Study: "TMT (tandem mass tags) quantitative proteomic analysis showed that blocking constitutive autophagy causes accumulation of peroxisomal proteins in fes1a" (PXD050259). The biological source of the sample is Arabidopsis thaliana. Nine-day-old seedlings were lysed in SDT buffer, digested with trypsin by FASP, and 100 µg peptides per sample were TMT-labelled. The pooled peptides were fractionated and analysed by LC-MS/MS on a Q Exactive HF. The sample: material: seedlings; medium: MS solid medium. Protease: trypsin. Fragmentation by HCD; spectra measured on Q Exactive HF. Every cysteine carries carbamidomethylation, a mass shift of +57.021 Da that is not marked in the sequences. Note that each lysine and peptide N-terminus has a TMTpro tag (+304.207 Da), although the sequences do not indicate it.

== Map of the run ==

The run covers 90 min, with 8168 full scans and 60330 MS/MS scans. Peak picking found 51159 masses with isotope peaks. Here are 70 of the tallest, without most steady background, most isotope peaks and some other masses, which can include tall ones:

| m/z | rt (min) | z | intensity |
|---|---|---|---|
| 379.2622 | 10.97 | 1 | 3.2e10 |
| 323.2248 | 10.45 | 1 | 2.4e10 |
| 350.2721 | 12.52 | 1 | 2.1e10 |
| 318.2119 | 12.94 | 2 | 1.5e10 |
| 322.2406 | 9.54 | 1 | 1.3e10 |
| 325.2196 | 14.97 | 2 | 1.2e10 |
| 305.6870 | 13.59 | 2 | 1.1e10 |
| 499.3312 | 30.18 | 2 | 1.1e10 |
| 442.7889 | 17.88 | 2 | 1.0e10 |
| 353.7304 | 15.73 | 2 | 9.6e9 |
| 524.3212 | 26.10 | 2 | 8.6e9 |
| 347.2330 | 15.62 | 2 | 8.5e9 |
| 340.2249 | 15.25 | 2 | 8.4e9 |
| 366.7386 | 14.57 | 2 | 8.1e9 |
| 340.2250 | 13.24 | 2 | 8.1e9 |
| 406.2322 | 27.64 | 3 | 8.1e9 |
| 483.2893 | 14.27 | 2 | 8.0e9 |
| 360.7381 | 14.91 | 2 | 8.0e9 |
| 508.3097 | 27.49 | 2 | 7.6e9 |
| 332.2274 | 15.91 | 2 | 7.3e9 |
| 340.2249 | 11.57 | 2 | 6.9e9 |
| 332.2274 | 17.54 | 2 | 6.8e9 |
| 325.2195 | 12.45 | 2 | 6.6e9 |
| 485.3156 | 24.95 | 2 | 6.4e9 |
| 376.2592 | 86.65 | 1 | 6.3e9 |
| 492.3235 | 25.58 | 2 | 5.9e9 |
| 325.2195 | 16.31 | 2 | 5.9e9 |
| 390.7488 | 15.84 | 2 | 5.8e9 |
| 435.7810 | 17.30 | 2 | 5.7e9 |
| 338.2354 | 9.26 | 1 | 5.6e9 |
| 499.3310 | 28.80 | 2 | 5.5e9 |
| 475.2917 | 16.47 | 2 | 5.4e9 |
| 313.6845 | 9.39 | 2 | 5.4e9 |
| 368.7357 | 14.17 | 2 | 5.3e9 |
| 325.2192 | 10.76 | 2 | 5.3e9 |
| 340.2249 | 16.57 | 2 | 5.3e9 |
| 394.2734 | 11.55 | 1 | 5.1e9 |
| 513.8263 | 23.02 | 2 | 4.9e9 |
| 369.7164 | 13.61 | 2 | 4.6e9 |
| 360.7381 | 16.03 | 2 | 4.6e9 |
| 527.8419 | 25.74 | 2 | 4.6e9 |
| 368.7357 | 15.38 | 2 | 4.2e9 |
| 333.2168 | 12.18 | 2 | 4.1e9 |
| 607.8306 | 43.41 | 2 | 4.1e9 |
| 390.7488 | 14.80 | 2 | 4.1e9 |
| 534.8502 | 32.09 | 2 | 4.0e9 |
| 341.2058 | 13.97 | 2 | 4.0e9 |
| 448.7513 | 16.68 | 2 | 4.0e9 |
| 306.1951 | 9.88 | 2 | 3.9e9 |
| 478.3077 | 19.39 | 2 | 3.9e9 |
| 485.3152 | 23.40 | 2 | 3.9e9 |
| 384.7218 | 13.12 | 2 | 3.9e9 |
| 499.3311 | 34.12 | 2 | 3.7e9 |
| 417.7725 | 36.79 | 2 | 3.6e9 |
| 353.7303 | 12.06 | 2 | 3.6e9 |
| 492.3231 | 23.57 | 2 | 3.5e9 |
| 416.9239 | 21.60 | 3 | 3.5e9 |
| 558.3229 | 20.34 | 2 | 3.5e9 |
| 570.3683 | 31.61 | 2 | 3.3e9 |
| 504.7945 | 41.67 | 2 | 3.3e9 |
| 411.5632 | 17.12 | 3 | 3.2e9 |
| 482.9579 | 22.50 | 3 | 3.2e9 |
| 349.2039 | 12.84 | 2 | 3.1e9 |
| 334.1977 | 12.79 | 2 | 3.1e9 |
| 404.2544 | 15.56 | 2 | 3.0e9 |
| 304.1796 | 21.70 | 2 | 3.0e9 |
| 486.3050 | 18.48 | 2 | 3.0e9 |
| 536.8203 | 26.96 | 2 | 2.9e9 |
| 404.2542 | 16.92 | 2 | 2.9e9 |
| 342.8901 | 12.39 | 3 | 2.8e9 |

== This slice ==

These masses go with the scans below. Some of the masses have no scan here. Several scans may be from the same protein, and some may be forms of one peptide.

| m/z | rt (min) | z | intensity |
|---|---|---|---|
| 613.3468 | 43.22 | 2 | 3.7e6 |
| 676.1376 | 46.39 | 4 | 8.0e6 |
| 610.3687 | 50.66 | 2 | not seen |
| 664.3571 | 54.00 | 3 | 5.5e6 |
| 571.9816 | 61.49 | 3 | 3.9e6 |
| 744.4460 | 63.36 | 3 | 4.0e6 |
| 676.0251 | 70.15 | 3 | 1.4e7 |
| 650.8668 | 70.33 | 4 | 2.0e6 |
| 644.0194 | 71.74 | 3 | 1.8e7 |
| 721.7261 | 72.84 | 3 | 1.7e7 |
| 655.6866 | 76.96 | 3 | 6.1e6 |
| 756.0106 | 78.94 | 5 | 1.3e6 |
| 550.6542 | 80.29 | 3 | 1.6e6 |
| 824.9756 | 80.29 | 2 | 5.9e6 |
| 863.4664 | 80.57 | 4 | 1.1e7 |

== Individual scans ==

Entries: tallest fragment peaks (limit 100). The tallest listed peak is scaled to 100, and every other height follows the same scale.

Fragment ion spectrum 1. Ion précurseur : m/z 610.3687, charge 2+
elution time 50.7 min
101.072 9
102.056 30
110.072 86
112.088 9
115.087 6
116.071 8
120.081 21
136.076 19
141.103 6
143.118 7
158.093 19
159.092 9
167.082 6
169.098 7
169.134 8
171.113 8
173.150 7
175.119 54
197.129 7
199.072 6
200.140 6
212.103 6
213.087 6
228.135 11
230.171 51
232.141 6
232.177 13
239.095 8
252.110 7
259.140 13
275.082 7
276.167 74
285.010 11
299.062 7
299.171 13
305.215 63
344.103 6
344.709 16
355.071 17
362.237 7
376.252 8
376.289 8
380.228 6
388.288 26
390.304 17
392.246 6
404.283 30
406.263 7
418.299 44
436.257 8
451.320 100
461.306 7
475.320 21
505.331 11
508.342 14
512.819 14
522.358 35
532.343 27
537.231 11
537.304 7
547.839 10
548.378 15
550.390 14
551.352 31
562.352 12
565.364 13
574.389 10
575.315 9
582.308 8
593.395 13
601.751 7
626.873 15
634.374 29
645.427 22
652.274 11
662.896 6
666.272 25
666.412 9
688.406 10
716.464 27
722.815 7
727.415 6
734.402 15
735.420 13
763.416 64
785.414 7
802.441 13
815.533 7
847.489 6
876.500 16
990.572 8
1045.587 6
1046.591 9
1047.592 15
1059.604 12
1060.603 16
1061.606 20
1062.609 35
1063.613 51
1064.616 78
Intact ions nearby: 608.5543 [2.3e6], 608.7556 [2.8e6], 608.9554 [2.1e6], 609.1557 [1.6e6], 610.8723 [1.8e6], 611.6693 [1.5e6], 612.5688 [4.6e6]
Marked peaks:
y1 +R	175.12
y2 +T	276.17
y5 +AVE	575.32
y6 +I	688.41
y7 +N	802.44
b1 +I	418.30
b2 +N	532.34
b3 +I	645.43
b4 +A	716.46
b5 +V	815.53
y1-NH3	158.09
y2-NH3	259.14
y7-NH3	785.41
a1	390.30
NIA internal	299.17
imm. E	102.06
imm. R-NH3	112.09
whole tag	305.22
Putative IDs:
* INIAVETR	99%
From: Threonine--tRNA ligase, chloroplastic/mitochondrial 2 (EMB2761, F4IFC5)
Probable second peptide in the scan: ISEEICNSAAK, charge 3, m/z 610.67; its peaks: y1 451.32, b2 505.33, y2 522.36, y3 593.40, b3 634.37, b4 763.42, b5 876.50

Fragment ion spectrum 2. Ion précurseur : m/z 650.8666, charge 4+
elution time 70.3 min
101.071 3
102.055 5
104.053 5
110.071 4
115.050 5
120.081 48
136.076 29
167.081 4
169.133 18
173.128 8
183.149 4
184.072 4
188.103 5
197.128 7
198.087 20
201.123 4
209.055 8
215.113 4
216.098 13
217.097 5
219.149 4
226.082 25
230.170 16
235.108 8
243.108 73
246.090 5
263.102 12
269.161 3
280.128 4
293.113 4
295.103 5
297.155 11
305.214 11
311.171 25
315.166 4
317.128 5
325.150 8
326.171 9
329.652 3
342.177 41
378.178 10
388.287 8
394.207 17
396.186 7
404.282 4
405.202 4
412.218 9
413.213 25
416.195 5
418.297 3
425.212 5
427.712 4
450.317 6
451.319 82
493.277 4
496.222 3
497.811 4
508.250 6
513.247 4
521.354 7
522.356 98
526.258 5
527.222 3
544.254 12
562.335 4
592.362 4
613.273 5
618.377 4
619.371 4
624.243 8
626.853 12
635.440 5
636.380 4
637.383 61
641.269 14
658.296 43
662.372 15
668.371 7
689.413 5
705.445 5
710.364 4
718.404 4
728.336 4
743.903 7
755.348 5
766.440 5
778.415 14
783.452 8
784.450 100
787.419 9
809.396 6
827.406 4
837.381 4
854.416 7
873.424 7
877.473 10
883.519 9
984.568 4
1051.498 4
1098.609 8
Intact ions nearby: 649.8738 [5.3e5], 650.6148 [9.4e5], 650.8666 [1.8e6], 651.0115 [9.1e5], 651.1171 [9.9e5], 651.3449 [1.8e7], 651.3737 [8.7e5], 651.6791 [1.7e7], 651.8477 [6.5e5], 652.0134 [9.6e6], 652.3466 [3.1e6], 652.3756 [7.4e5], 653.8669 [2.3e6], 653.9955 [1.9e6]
Marked peaks:
y1 +K	451.32
y2 +A	522.36
y3 +L	635.44
b4^2	497.81
b5^2 +E	562.34
b6^2 +E	626.85
b7^2 +A	662.37
b8^2 +Y	743.90
b9^2 +S	787.42
b9-H2O^2	778.42
imm. E	102.06
imm. Y	136.08
whole tag	305.21
Putative IDs:
* EGKAEEAYSVYELAK at M+1	99%
From: Small ribosomal subunit protein mS80 (rPPR6) (At3g02650, P0C896)

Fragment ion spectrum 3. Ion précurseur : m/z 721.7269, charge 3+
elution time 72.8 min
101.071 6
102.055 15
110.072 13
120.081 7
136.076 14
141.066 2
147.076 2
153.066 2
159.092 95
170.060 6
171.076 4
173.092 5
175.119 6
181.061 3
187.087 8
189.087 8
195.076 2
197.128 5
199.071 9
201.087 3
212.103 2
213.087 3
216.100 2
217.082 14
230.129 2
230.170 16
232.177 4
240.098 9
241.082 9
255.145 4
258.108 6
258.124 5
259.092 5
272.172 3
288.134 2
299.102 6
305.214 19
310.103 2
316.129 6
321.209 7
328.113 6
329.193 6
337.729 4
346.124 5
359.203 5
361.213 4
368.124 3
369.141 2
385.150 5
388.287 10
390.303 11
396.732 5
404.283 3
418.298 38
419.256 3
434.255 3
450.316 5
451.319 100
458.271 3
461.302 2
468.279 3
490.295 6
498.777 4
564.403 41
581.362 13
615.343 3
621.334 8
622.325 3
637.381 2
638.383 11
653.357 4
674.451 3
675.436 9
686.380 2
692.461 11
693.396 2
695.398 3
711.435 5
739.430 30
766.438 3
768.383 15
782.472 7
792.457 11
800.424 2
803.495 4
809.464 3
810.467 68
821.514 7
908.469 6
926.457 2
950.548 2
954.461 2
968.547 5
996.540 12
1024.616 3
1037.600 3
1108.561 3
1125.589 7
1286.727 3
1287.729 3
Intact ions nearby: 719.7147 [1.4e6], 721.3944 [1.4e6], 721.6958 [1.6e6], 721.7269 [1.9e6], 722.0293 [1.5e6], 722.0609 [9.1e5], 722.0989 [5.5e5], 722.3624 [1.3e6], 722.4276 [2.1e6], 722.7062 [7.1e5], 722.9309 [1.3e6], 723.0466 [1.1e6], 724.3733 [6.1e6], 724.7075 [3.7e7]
Marked peaks:
y1 +K	451.32
y2 +L	564.40
y3 +Q	692.46
y5 +EE	950.55
b1 +I	418.30
b2 +Y	581.36
b3 +G	638.38
b4 +T	739.43
b5 +A	810.47
b6 +W	996.54
b7 +E	1125.59
y3-H2O	674.45
y3-NH3	675.44
y4-H2O	803.50
b5-H2O	792.46
a1	390.30
a4	711.44
a5	782.47
a6	968.55
TA internal	173.09
ES-CO internal	189.09
ES-H2O internal	199.07
ES internal	217.08
AW-CO internal	230.13
EQ-H2O internal	240.10
EE-H2O internal	241.08
EQ internal	258.11
AW internal	258.12
EE internal	259.09
WE-CO internal	288.13
WE internal	316.13
ESE-H2O internal	328.11
ESE internal	346.12
imm. Q	101.07
imm. E	102.06
imm. Y	136.08
imm. W	159.09
whole tag	305.21
Putative IDs:
* IYGTAWESEEQLK at M+1	99%
From: Threonine--tRNA ligase, chloroplastic/mitochondrial 2 (EMB2761, F4IFC5)

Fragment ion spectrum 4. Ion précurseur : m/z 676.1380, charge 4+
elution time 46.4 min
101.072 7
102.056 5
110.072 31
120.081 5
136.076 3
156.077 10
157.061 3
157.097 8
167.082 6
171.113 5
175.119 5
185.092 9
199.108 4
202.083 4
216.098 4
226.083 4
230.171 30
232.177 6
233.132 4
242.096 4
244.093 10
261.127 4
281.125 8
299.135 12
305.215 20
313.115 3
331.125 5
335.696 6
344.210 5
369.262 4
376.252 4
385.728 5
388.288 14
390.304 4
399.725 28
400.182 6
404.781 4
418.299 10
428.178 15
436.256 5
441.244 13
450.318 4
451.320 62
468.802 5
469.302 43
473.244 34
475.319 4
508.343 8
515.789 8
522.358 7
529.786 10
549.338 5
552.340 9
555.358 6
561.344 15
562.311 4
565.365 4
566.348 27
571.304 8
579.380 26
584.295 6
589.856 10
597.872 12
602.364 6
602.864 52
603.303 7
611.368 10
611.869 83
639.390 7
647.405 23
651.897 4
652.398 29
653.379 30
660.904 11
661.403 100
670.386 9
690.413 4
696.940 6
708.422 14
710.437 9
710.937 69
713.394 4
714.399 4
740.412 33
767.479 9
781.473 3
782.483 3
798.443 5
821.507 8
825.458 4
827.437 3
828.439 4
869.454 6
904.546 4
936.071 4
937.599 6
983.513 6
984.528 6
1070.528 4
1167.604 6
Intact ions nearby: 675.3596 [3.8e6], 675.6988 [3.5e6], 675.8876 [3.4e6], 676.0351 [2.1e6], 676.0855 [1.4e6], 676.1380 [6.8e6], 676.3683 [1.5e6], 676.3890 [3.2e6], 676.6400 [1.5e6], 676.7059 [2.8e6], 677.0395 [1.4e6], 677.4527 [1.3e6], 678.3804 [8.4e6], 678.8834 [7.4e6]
Marked peaks:
y1 +K	451.32
y2 +D	566.35
y3 +S	653.38
y4 +S	740.41
y5 +E	869.45
y7 +SN	1070.53
y8^2 +P	584.30
b1^2 +K	369.26
b2^2 +A	404.78
b3 +E	937.60
b3^2	469.30
b5^2 +PS	561.34
b6^2 +T	611.87
b7^2 +V	661.40
b8^2 +V	710.94
b9^2 +L	767.48
b5-H2O^2	552.34
b6-H2O^2	602.86
b7-H2O^2	652.40
PS-CO internal	157.10
PS-H2O internal	167.08
PS internal	185.09
SN internal	202.08
NE-CO internal	216.10
NE-H2O internal	226.08
NE internal	244.09
PSN-H2O internal	281.13
PSN internal	299.14
SNE-H2O internal	313.12
SNE internal	331.13
PSNE internal	428.18
imm. E	102.06
whole tag	305.22
Putative IDs:
* KAEPSTVVLPSNESSDK at M+1	99%
From: Threonine--tRNA ligase, chloroplastic/mitochondrial 2 (EMB2761, F4IFC5)

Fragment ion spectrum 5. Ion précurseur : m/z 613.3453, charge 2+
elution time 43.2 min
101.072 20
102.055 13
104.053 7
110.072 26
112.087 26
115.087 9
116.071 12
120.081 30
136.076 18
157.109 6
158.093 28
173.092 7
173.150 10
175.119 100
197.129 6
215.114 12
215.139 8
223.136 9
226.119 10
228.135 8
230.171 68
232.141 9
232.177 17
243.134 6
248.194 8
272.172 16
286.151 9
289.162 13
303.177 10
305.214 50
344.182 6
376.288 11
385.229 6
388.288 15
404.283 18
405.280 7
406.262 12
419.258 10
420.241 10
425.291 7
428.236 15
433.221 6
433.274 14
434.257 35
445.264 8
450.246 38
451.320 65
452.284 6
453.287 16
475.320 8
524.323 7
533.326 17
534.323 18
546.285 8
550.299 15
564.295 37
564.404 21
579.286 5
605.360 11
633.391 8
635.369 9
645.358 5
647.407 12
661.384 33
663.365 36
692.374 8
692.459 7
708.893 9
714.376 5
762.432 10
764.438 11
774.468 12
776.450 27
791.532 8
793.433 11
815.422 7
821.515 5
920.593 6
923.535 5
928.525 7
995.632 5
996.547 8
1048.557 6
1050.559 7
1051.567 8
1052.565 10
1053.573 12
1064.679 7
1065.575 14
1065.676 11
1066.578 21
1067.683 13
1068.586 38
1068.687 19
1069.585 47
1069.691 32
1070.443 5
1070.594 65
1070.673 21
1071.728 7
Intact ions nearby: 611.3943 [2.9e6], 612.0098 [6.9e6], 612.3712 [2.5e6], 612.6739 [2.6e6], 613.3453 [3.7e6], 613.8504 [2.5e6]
Marked peaks:
y1 +R	175.12
y2 +G	232.14
y3 +A	303.18
y4 +F	450.25
y5 +E	579.29
y6 +L	692.37
b1 +Q	433.27
b2 +T	534.32
b3 +L	647.41
b4 +E	776.45
b7 +FAG	1051.57
y1-H2O	157.11
y1-NH3	158.09
y2-NH3	215.11
y3-NH3	286.15
y4-NH3	433.22
a1	405.28
TLE internal	344.18
imm. Q	101.07
imm. E	102.06
imm. R-NH3	112.09
imm. F	120.08
whole tag	305.21
b7 iso1	1052.57
b7 iso2	1053.57
Putative IDs:
* QTLEFAGR	99%
From: ABC transporter G family member 32 (ABCG32, O81016)
Probable second peptide in the scan: DGSVVQLTAVDNRR, charge 3, m/z 612.01; its peaks: y3 445.26, b3 564.30, b4 663.37, b5 762.43

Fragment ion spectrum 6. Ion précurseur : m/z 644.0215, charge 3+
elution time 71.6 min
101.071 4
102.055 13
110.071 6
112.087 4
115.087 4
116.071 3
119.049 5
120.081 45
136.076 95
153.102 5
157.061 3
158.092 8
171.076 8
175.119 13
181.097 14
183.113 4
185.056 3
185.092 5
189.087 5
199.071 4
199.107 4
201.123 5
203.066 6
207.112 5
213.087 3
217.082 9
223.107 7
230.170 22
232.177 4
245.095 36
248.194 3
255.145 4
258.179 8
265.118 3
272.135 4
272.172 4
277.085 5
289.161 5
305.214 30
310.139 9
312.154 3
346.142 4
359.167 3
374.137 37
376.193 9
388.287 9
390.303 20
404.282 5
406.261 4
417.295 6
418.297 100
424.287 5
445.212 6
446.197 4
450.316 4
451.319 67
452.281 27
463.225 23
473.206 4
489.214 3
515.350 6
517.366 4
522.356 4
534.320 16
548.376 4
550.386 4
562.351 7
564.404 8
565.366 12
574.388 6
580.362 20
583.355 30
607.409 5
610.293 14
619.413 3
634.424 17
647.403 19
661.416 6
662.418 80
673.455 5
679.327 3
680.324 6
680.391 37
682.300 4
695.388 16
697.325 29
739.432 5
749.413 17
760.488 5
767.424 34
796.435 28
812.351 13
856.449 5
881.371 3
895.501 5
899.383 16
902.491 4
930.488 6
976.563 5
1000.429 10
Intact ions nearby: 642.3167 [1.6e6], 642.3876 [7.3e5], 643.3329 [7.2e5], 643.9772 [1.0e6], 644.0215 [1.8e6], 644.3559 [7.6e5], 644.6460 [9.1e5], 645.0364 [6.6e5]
Marked peaks:
y1 +K	451.32
y2 +E	580.36
y3 +D	695.39
y4 +T	796.44
y5 +V	895.50
b1 +I	418.30
b2 +P	515.35
b3 +F	662.42
y2-H2O	562.35
a1	390.30
a3	634.42
PM[+15.9949]E internal	374.14
PM[+15.9949]EV internal	473.21
PFPM[+15.9949] internal	489.21
imm. E	102.06
imm. F	120.08
whole tag	305.21
Putative IDs:
* IPFPM[+15.9949]EVTDEK	99%
From: Glutamyl-tRNA reductase-binding protein, chloroplastic (GLUTRBP, Q9LU39)
Probable second peptide in the scan: FLDSYTSDSFSSGGR, charge 3, m/z 643.98; its peaks: y1 175.12, y3 289.16, y4 376.19, y5 463.23, b2 565.37, y6 610.29, b3 680.39, y7 697.33, b4 767.42, y8 812.35, y9 899.38, b5 930.49, y10 1000.43

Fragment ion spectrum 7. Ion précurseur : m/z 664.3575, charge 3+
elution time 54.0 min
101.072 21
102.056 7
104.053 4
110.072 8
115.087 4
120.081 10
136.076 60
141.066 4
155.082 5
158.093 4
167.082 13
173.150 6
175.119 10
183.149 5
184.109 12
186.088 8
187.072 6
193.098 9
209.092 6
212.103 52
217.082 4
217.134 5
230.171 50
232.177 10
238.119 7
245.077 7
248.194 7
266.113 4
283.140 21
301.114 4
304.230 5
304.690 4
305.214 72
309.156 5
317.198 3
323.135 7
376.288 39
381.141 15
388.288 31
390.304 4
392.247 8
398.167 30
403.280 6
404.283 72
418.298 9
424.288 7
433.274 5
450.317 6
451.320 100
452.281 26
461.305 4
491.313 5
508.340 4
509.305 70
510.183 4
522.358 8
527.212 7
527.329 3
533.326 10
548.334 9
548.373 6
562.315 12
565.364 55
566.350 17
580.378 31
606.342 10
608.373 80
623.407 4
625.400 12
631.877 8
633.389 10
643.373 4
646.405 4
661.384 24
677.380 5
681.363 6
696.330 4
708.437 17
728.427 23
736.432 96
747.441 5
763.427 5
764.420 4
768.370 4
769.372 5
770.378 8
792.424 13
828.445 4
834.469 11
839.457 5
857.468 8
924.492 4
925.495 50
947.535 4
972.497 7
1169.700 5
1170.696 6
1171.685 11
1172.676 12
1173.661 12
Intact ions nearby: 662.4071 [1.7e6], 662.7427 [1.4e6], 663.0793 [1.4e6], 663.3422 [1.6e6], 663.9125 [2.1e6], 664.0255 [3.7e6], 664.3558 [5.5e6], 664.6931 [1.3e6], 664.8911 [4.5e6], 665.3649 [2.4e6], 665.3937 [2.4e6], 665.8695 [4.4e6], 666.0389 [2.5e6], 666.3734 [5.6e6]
Marked peaks:
y1 +K	451.32
y2 +N	565.36
y3 +Y	728.43
y4 +E	857.47
y5 +D	972.50
b1 +F	452.28
b2 +G	509.31
b3 +V	608.37
b4 +Q	736.43
b6 +PN	947.54
y2-NH3	548.33
y4-H2O	839.46
a1	424.29
a3	580.38
a4	708.44
PNA internal	283.14
NAD internal	301.11
PNAD internal	398.17
PNADE internal	527.21
imm. Q	101.07
imm. E	102.06
imm. F	120.08
imm. Y	136.08
whole tag	305.21
Putative IDs:
* FGVQPNADEYNK at M+1	99%
From: Small ribosomal subunit protein mS80 (rPPR6) (At3g02650, P0C896)

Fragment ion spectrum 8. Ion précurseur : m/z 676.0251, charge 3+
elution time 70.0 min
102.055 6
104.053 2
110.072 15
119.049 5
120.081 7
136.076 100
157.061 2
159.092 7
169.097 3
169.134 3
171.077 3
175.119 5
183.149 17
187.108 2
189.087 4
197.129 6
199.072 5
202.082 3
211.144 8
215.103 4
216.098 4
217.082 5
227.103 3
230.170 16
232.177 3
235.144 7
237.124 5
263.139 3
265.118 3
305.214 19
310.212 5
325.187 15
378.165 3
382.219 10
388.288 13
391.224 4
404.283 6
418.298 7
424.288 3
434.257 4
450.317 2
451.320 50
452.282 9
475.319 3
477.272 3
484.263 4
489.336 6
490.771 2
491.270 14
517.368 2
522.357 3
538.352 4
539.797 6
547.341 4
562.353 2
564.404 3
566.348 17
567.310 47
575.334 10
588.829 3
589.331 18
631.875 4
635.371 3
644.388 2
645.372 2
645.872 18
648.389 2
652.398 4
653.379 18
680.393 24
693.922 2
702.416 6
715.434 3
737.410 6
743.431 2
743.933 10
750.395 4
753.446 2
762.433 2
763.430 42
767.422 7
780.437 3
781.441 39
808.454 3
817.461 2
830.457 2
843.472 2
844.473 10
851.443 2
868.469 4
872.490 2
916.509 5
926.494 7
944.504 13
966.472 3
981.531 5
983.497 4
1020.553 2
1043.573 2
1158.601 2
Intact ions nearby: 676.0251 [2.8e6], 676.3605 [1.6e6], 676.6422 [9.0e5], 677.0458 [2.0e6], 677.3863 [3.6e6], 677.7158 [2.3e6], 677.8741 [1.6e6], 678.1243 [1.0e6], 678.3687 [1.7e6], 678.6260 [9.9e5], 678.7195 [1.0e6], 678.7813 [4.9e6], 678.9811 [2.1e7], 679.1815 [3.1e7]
Marked peaks:
y1 +K	451.32
y2 +D	566.35
y3 +S	653.38
y4 +N	767.42
y5 +T	868.47
y6 +D	983.50
b1 +F	452.28
b2 +D	567.31
b3 +I	680.39
b4 +T	781.44
b5 +Y	944.50
b6 +V	1043.57
b7 +D	1158.60
y3-H2O	635.37
y4-NH3	750.40
y5-NH3	851.44
y6-NH3	966.47
b4-H2O	763.43
b5-H2O	926.49
a1	424.29
a3	652.40
a4	753.45
a5	916.51
VD-CO internal	187.11
DT-CO internal	189.09
DT-H2O internal	199.07
NS internal	202.08
VD internal	215.10
TN internal	216.10
DT internal	217.08
YV-CO internal	235.14
TY-CO internal	237.12
YV internal	263.14
TY internal	265.12
YVD internal	378.17
ITYV internal	477.27
imm. F	120.08
imm. Y	136.08
whole tag	305.21
Putative IDs:
* FDITYVDTNSDK	99%
From: Threonine--tRNA ligase, chloroplastic/mitochondrial 2 (EMB2761, F4IFC5)

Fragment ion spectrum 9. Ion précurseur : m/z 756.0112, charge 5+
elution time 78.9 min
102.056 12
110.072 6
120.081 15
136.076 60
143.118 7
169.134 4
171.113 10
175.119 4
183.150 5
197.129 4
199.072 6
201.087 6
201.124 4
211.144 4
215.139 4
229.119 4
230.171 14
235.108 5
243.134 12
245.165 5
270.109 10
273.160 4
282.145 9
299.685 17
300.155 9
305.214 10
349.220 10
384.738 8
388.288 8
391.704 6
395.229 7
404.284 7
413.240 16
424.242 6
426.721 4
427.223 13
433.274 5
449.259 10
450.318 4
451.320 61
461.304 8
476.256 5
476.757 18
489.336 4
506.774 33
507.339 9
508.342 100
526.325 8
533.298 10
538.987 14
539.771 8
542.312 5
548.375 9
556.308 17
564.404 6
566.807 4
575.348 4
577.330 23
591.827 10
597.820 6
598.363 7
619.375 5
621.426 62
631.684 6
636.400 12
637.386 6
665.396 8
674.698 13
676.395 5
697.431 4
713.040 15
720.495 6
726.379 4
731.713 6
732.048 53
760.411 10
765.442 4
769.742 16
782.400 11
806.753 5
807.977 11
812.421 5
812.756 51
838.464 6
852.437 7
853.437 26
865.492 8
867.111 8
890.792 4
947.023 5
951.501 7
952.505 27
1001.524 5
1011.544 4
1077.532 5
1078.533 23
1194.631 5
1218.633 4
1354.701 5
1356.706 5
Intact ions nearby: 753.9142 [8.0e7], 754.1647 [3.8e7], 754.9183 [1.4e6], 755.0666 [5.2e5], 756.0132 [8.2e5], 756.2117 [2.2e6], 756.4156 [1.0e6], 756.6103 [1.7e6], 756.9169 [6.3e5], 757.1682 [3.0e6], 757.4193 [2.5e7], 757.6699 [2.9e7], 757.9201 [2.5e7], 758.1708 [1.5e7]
Marked peaks:
y1 +K	451.32
y2 +G	508.34
y3 +I	621.43
y4 +V	720.50
b2 +GV	461.30
b3 +H	598.36
b3^2	299.69
b4 +V	697.43
b4^2	349.22
b5^2 +A	384.74
b6^2 +E	449.26
b7^2 +D	506.77
b8^2 +V	556.31
b9^2 +A	591.83
b10^2 +K	807.98
b10^3	538.99
b11^2 +D	865.49
b11^3	577.33
b12^2 +Y	947.02
b12^3	631.68
b13^2 +E	1011.54
b13^3	674.70
b14^3 +D	713.04
b15^3 +G	732.05
b16^3 +L	769.74
b17^2 +E	1218.63
b17^3	812.76
b18^3 +Y	867.11
b19^3 +A	890.79
VA-CO internal	143.12
VA internal	171.11
AE internal	201.09
LE-CO internal	215.14
YA internal	235.11
LE internal	243.13
VAE-H2O internal	282.15
VAE internal	300.16
AKD internal	619.38
imm. E	102.06
imm. H	110.07
imm. Y	136.08
whole tag	305.21
Putative IDs:
* GVHVAEDVAKDYEDGLEYAVAESVIGK	99%
From: Signal recognition particle 43 kDa protein, chloroplastic (CAO, O22265)

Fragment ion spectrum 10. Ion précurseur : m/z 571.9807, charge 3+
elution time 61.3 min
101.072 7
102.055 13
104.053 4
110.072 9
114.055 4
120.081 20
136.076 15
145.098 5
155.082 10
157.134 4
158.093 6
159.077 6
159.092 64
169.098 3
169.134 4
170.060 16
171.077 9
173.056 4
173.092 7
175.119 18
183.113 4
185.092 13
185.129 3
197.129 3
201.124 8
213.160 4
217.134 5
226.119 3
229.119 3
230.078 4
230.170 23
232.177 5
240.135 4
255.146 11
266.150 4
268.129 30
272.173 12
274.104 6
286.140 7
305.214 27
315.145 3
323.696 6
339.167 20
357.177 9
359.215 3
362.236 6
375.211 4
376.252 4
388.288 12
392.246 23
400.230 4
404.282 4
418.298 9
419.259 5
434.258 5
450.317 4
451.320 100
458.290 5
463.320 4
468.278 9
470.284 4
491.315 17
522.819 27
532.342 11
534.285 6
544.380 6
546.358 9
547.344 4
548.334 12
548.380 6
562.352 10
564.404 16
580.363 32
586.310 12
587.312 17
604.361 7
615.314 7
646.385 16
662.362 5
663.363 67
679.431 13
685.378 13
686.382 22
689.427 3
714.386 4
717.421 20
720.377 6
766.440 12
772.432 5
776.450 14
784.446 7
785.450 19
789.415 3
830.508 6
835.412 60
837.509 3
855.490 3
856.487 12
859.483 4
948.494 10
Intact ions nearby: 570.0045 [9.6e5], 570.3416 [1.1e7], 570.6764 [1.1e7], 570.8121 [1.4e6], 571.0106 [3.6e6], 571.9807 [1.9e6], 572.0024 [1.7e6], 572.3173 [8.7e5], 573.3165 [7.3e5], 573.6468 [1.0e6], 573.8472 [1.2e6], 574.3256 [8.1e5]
Marked peaks:
y1 +K	451.32
y2 +E	580.36
y3 +W	766.44
b1 +S	392.25
b2 +V	491.32
b3 +G	548.33
b5 +GD	720.38
b6 +D	835.41
b7 +I	948.49
y2-H2O	562.35
y3-NH3^2	375.21
a2	463.32
GGD internal	230.08
imm. E	102.06
imm. W	159.09
whole tag	305.21
Putative IDs:
* SVGGDDIWEK	98%
From: Threonine--tRNA ligase, chloroplastic/mitochondrial 2 (EMB2761, F4IFC5)

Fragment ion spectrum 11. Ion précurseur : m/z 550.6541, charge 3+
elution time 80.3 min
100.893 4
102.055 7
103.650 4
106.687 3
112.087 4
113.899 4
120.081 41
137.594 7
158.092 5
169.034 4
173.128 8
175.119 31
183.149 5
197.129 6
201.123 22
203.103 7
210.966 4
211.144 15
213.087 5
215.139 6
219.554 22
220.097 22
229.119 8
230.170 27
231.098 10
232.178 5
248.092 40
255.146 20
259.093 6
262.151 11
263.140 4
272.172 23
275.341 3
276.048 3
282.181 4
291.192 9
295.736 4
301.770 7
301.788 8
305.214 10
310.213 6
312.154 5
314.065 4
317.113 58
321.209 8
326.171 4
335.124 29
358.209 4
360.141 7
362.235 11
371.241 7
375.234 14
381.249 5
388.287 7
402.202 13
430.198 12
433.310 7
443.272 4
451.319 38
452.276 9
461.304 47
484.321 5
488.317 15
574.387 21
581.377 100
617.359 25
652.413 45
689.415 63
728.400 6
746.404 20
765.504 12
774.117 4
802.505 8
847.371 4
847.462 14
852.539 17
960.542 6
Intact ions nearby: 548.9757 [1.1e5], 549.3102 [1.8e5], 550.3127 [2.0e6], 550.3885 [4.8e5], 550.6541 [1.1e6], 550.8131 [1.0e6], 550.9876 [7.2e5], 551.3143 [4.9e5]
Marked peaks:
y1 +R	175.12
y2 +S	262.15
y3 +L	375.23
y4 +I	488.32
y5 +E	617.36
y6 +E	746.40
y8 +LT	960.54
b1 +G	362.24
b2 +V	461.30
b3 +L	574.39
b4 +D	689.42
b5 +L	802.51
y1-NH3	158.09
y3-NH3	358.21
y6-H2O	728.40
a2	433.31
TEE internal	360.14
imm. E	102.06
imm. R-NH3	112.09
whole tag	305.21
Putative IDs:
* GVLDLTEEILSR at M+1	99%
From: Threonine--tRNA ligase, chloroplastic/mitochondrial 2 (EMB2761, F4IFC5)

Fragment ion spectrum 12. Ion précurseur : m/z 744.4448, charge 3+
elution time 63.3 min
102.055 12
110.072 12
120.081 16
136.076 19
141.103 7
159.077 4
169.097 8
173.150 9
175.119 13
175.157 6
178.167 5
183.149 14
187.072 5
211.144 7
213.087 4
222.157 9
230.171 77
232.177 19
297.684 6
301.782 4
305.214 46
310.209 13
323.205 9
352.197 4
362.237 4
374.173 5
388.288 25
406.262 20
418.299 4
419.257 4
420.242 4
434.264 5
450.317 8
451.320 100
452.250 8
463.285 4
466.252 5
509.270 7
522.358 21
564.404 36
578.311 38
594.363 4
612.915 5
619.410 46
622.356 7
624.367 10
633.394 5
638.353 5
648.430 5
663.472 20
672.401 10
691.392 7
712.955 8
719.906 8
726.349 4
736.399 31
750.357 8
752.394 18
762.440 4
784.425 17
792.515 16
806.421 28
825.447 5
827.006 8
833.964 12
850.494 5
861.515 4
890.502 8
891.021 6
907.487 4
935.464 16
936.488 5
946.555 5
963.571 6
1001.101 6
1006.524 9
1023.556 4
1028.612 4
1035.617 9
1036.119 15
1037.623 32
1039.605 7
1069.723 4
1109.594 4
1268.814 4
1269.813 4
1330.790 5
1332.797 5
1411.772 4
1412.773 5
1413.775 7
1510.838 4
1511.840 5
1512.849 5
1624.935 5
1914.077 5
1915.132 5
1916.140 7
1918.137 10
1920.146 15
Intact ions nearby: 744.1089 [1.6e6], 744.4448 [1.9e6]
Marked peaks:
y1 +K	451.32
y2 +L	564.40
y3 +V	663.47
y4 +E	792.52
y5^2 +K	612.92
y6^2 +A	648.43
y7^2 +E	712.96
y9^2 +LD	827.01
b1 +T	406.26
b2 +G	463.29
b3 +D	578.31
b4 +L	691.39
b5 +D	806.42
b6 +E	935.46
b8^2 +AK	719.91
b9^2 +E	784.43
b10^2 +V	833.96
b11^2 +L	890.50
b10-NH3^2	825.45
imm. E	102.06
whole tag	305.21
Putative IDs:
* TGDLDEAKEVLK at M+1	99%
From: Small ribosomal subunit protein mS80 (rPPR6) (At3g02650, P0C896)

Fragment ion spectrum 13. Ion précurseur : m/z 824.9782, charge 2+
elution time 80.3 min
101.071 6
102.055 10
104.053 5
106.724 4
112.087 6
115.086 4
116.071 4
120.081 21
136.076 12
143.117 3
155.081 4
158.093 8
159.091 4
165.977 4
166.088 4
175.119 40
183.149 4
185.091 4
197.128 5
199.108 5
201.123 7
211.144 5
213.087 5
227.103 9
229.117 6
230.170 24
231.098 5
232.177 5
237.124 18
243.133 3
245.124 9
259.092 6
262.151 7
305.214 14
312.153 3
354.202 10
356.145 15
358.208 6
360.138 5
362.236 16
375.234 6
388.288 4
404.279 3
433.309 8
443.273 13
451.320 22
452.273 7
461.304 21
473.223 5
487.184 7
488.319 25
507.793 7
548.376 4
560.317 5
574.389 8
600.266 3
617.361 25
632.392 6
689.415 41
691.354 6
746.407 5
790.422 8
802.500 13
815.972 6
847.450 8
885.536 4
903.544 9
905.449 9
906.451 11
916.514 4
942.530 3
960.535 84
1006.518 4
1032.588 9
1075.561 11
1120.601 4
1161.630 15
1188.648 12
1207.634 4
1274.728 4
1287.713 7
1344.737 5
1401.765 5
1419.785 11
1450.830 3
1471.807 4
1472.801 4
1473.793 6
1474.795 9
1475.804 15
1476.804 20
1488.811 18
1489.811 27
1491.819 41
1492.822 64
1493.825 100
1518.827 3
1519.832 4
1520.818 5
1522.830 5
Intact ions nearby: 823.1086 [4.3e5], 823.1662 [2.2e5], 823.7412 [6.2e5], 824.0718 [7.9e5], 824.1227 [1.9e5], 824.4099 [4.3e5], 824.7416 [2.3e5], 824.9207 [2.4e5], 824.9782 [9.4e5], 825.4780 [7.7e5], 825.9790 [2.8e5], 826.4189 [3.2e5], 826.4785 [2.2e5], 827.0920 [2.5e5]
Marked peaks:
y1 +R	175.12
y2 +S	262.15
y3 +L	375.23
y4 +I	488.32
y5 +E	617.36
y6 +E	746.41
y7 +T	847.45
y8 +L	960.54
y9 +D	1075.56
y10 +L	1188.65
y11 +V	1287.71
b1 +G	362.24
b2 +V	461.30
b3 +L	574.39
b4 +D	689.42
b5 +L	802.50
b6 +T	903.54
b7 +E	1032.59
b8 +E	1161.63
y1-NH3	158.09
y2-NH3	245.12
y3-NH3	358.21
y8-H2O	942.53
b6-H2O	885.54
a2	433.31
prec-H2O^2	815.97
TEE internal	360.14
LTEE internal	473.22
imm. E	102.06
imm. R-NH3	112.09
whole tag	305.21
Putative IDs:
* GVLDLTEEILSR	99%
From: Threonine--tRNA ligase, chloroplastic/mitochondrial 2 (EMB2761, F4IFC5)

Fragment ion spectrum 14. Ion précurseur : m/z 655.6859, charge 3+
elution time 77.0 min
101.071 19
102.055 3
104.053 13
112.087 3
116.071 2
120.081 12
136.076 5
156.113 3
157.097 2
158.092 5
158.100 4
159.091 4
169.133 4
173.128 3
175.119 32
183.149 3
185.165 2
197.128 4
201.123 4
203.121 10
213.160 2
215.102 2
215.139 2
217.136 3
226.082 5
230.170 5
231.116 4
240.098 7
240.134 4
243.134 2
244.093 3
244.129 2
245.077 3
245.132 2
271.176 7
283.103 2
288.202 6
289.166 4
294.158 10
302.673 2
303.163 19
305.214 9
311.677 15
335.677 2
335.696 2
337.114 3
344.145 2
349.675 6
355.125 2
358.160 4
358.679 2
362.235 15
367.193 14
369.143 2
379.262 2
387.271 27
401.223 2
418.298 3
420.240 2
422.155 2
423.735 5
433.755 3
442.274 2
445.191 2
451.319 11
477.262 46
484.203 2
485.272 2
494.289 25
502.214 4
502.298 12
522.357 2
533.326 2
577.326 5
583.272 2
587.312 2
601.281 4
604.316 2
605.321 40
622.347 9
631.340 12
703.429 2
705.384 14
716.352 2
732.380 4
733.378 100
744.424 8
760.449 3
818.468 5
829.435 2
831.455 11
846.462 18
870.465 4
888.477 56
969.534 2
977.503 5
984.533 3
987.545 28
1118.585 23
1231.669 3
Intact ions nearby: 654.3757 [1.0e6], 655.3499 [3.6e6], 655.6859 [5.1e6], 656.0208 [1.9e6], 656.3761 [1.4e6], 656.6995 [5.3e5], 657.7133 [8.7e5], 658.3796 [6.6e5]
Marked peaks:
y1 +R	175.12
y2 +L	288.20
y3 +V	387.27
y4 +D	502.30
y5 +E	631.34
y6 +L	744.42
y7 +S	831.46
y8 +G	888.48
y9 +V	987.55
y10 +M	1118.59
y11 +I	1231.67
b1 +G	362.24
b2 +D	477.26
b3 +Q	605.32
b4 +Q	733.38
b5 +I	846.46
b6 +M	977.50
y1-NH3	158.09
y2-NH3	271.18
y4-NH3	485.27
y8-H2O	870.47
y9-H2O	969.53
b3-H2O	587.31
b4-NH3	716.35
b5-NH3	829.44
a3	577.33
a4	705.38
a5	818.47
VG internal	157.10
SL-CO internal	173.13
VL-CO internal	185.17
SL internal	201.12
MV-CO internal	203.12
VL internal	213.16
DV internal	215.10
LE-CO internal	215.14
IM-CO internal	217.14
MV internal	231.12
LE internal	243.13
DQ internal	244.09
VGS internal	244.13
ED internal	245.08
IM internal	245.13
EDV internal	344.15
LED internal	358.16
IMVG internal	401.22
SLED internal	445.19
imm. Q	101.07
imm. E	102.06
imm. M	104.05
imm. R-NH3	112.09
whole tag	305.21
Putative IDs:
* GDQQIMVGSLEDVLR at M+1	99%
From: Protein TIC 22, chloroplastic (TIC22, Q9SZB2)

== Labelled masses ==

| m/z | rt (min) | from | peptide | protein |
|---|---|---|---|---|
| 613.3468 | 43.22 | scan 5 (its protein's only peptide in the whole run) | QTLEFAGR | ABCG32 (rests on one peptide) |
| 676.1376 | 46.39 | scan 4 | KAEPSTVVLPSNESSDK at M+1 | EMB2761 |
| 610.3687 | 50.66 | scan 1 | INIAVETR | EMB2761 |
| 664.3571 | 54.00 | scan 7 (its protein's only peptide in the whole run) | FGVQPNADEYNK at M+1 | At3g02650 (rests on one peptide) |
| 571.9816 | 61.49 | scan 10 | SVGGDDIWEK | EMB2761 |
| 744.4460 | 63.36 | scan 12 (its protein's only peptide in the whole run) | TGDLDEAKEVLK at M+1 | At3g02650 (rests on one peptide) |
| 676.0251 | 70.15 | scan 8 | FDITYVDTNSDK | EMB2761 |
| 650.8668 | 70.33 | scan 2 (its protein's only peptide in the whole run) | EGKAEEAYSVYELAK at M+1 | At3g02650 (rests on one peptide) |
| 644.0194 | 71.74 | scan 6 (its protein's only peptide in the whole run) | IPFPM[+15.9949]EVTDEK | GLUTRBP (rests on one peptide) |
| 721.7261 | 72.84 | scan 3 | IYGTAWESEEQLK at M+1 | EMB2761 |
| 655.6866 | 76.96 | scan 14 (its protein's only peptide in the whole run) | GDQQIMVGSLEDVLR at M+1 | TIC22 (rests on one peptide) |
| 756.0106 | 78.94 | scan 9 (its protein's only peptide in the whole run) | GVHVAEDVAKDYEDGLEYAVAESVIGK | CAO (rests on one peptide) |
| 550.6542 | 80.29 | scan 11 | GVLDLTEEILSR at M+1 | EMB2761 |
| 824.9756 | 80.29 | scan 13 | GVLDLTEEILSR | EMB2761 |
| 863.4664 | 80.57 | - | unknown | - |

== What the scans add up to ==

- Scans 1, 3, 4, 8, 10, 11 and 13: 6 peptides of Threonine--tRNA ligase, chloroplastic/mitochondrial 2 (EMB2761, F4IFC5). These scans cover residues 62-78, 229-241, 412-423, 440-449, 506-517 and 640-647 of its 650 residues.
- Scans 2, 7 and 12: 3 peptides of Small ribosomal subunit protein mS80 (rPPR6) (At3g02650, P0C896). These scans cover residues 314-328, 420-431 and 506-517 of its 576 residues.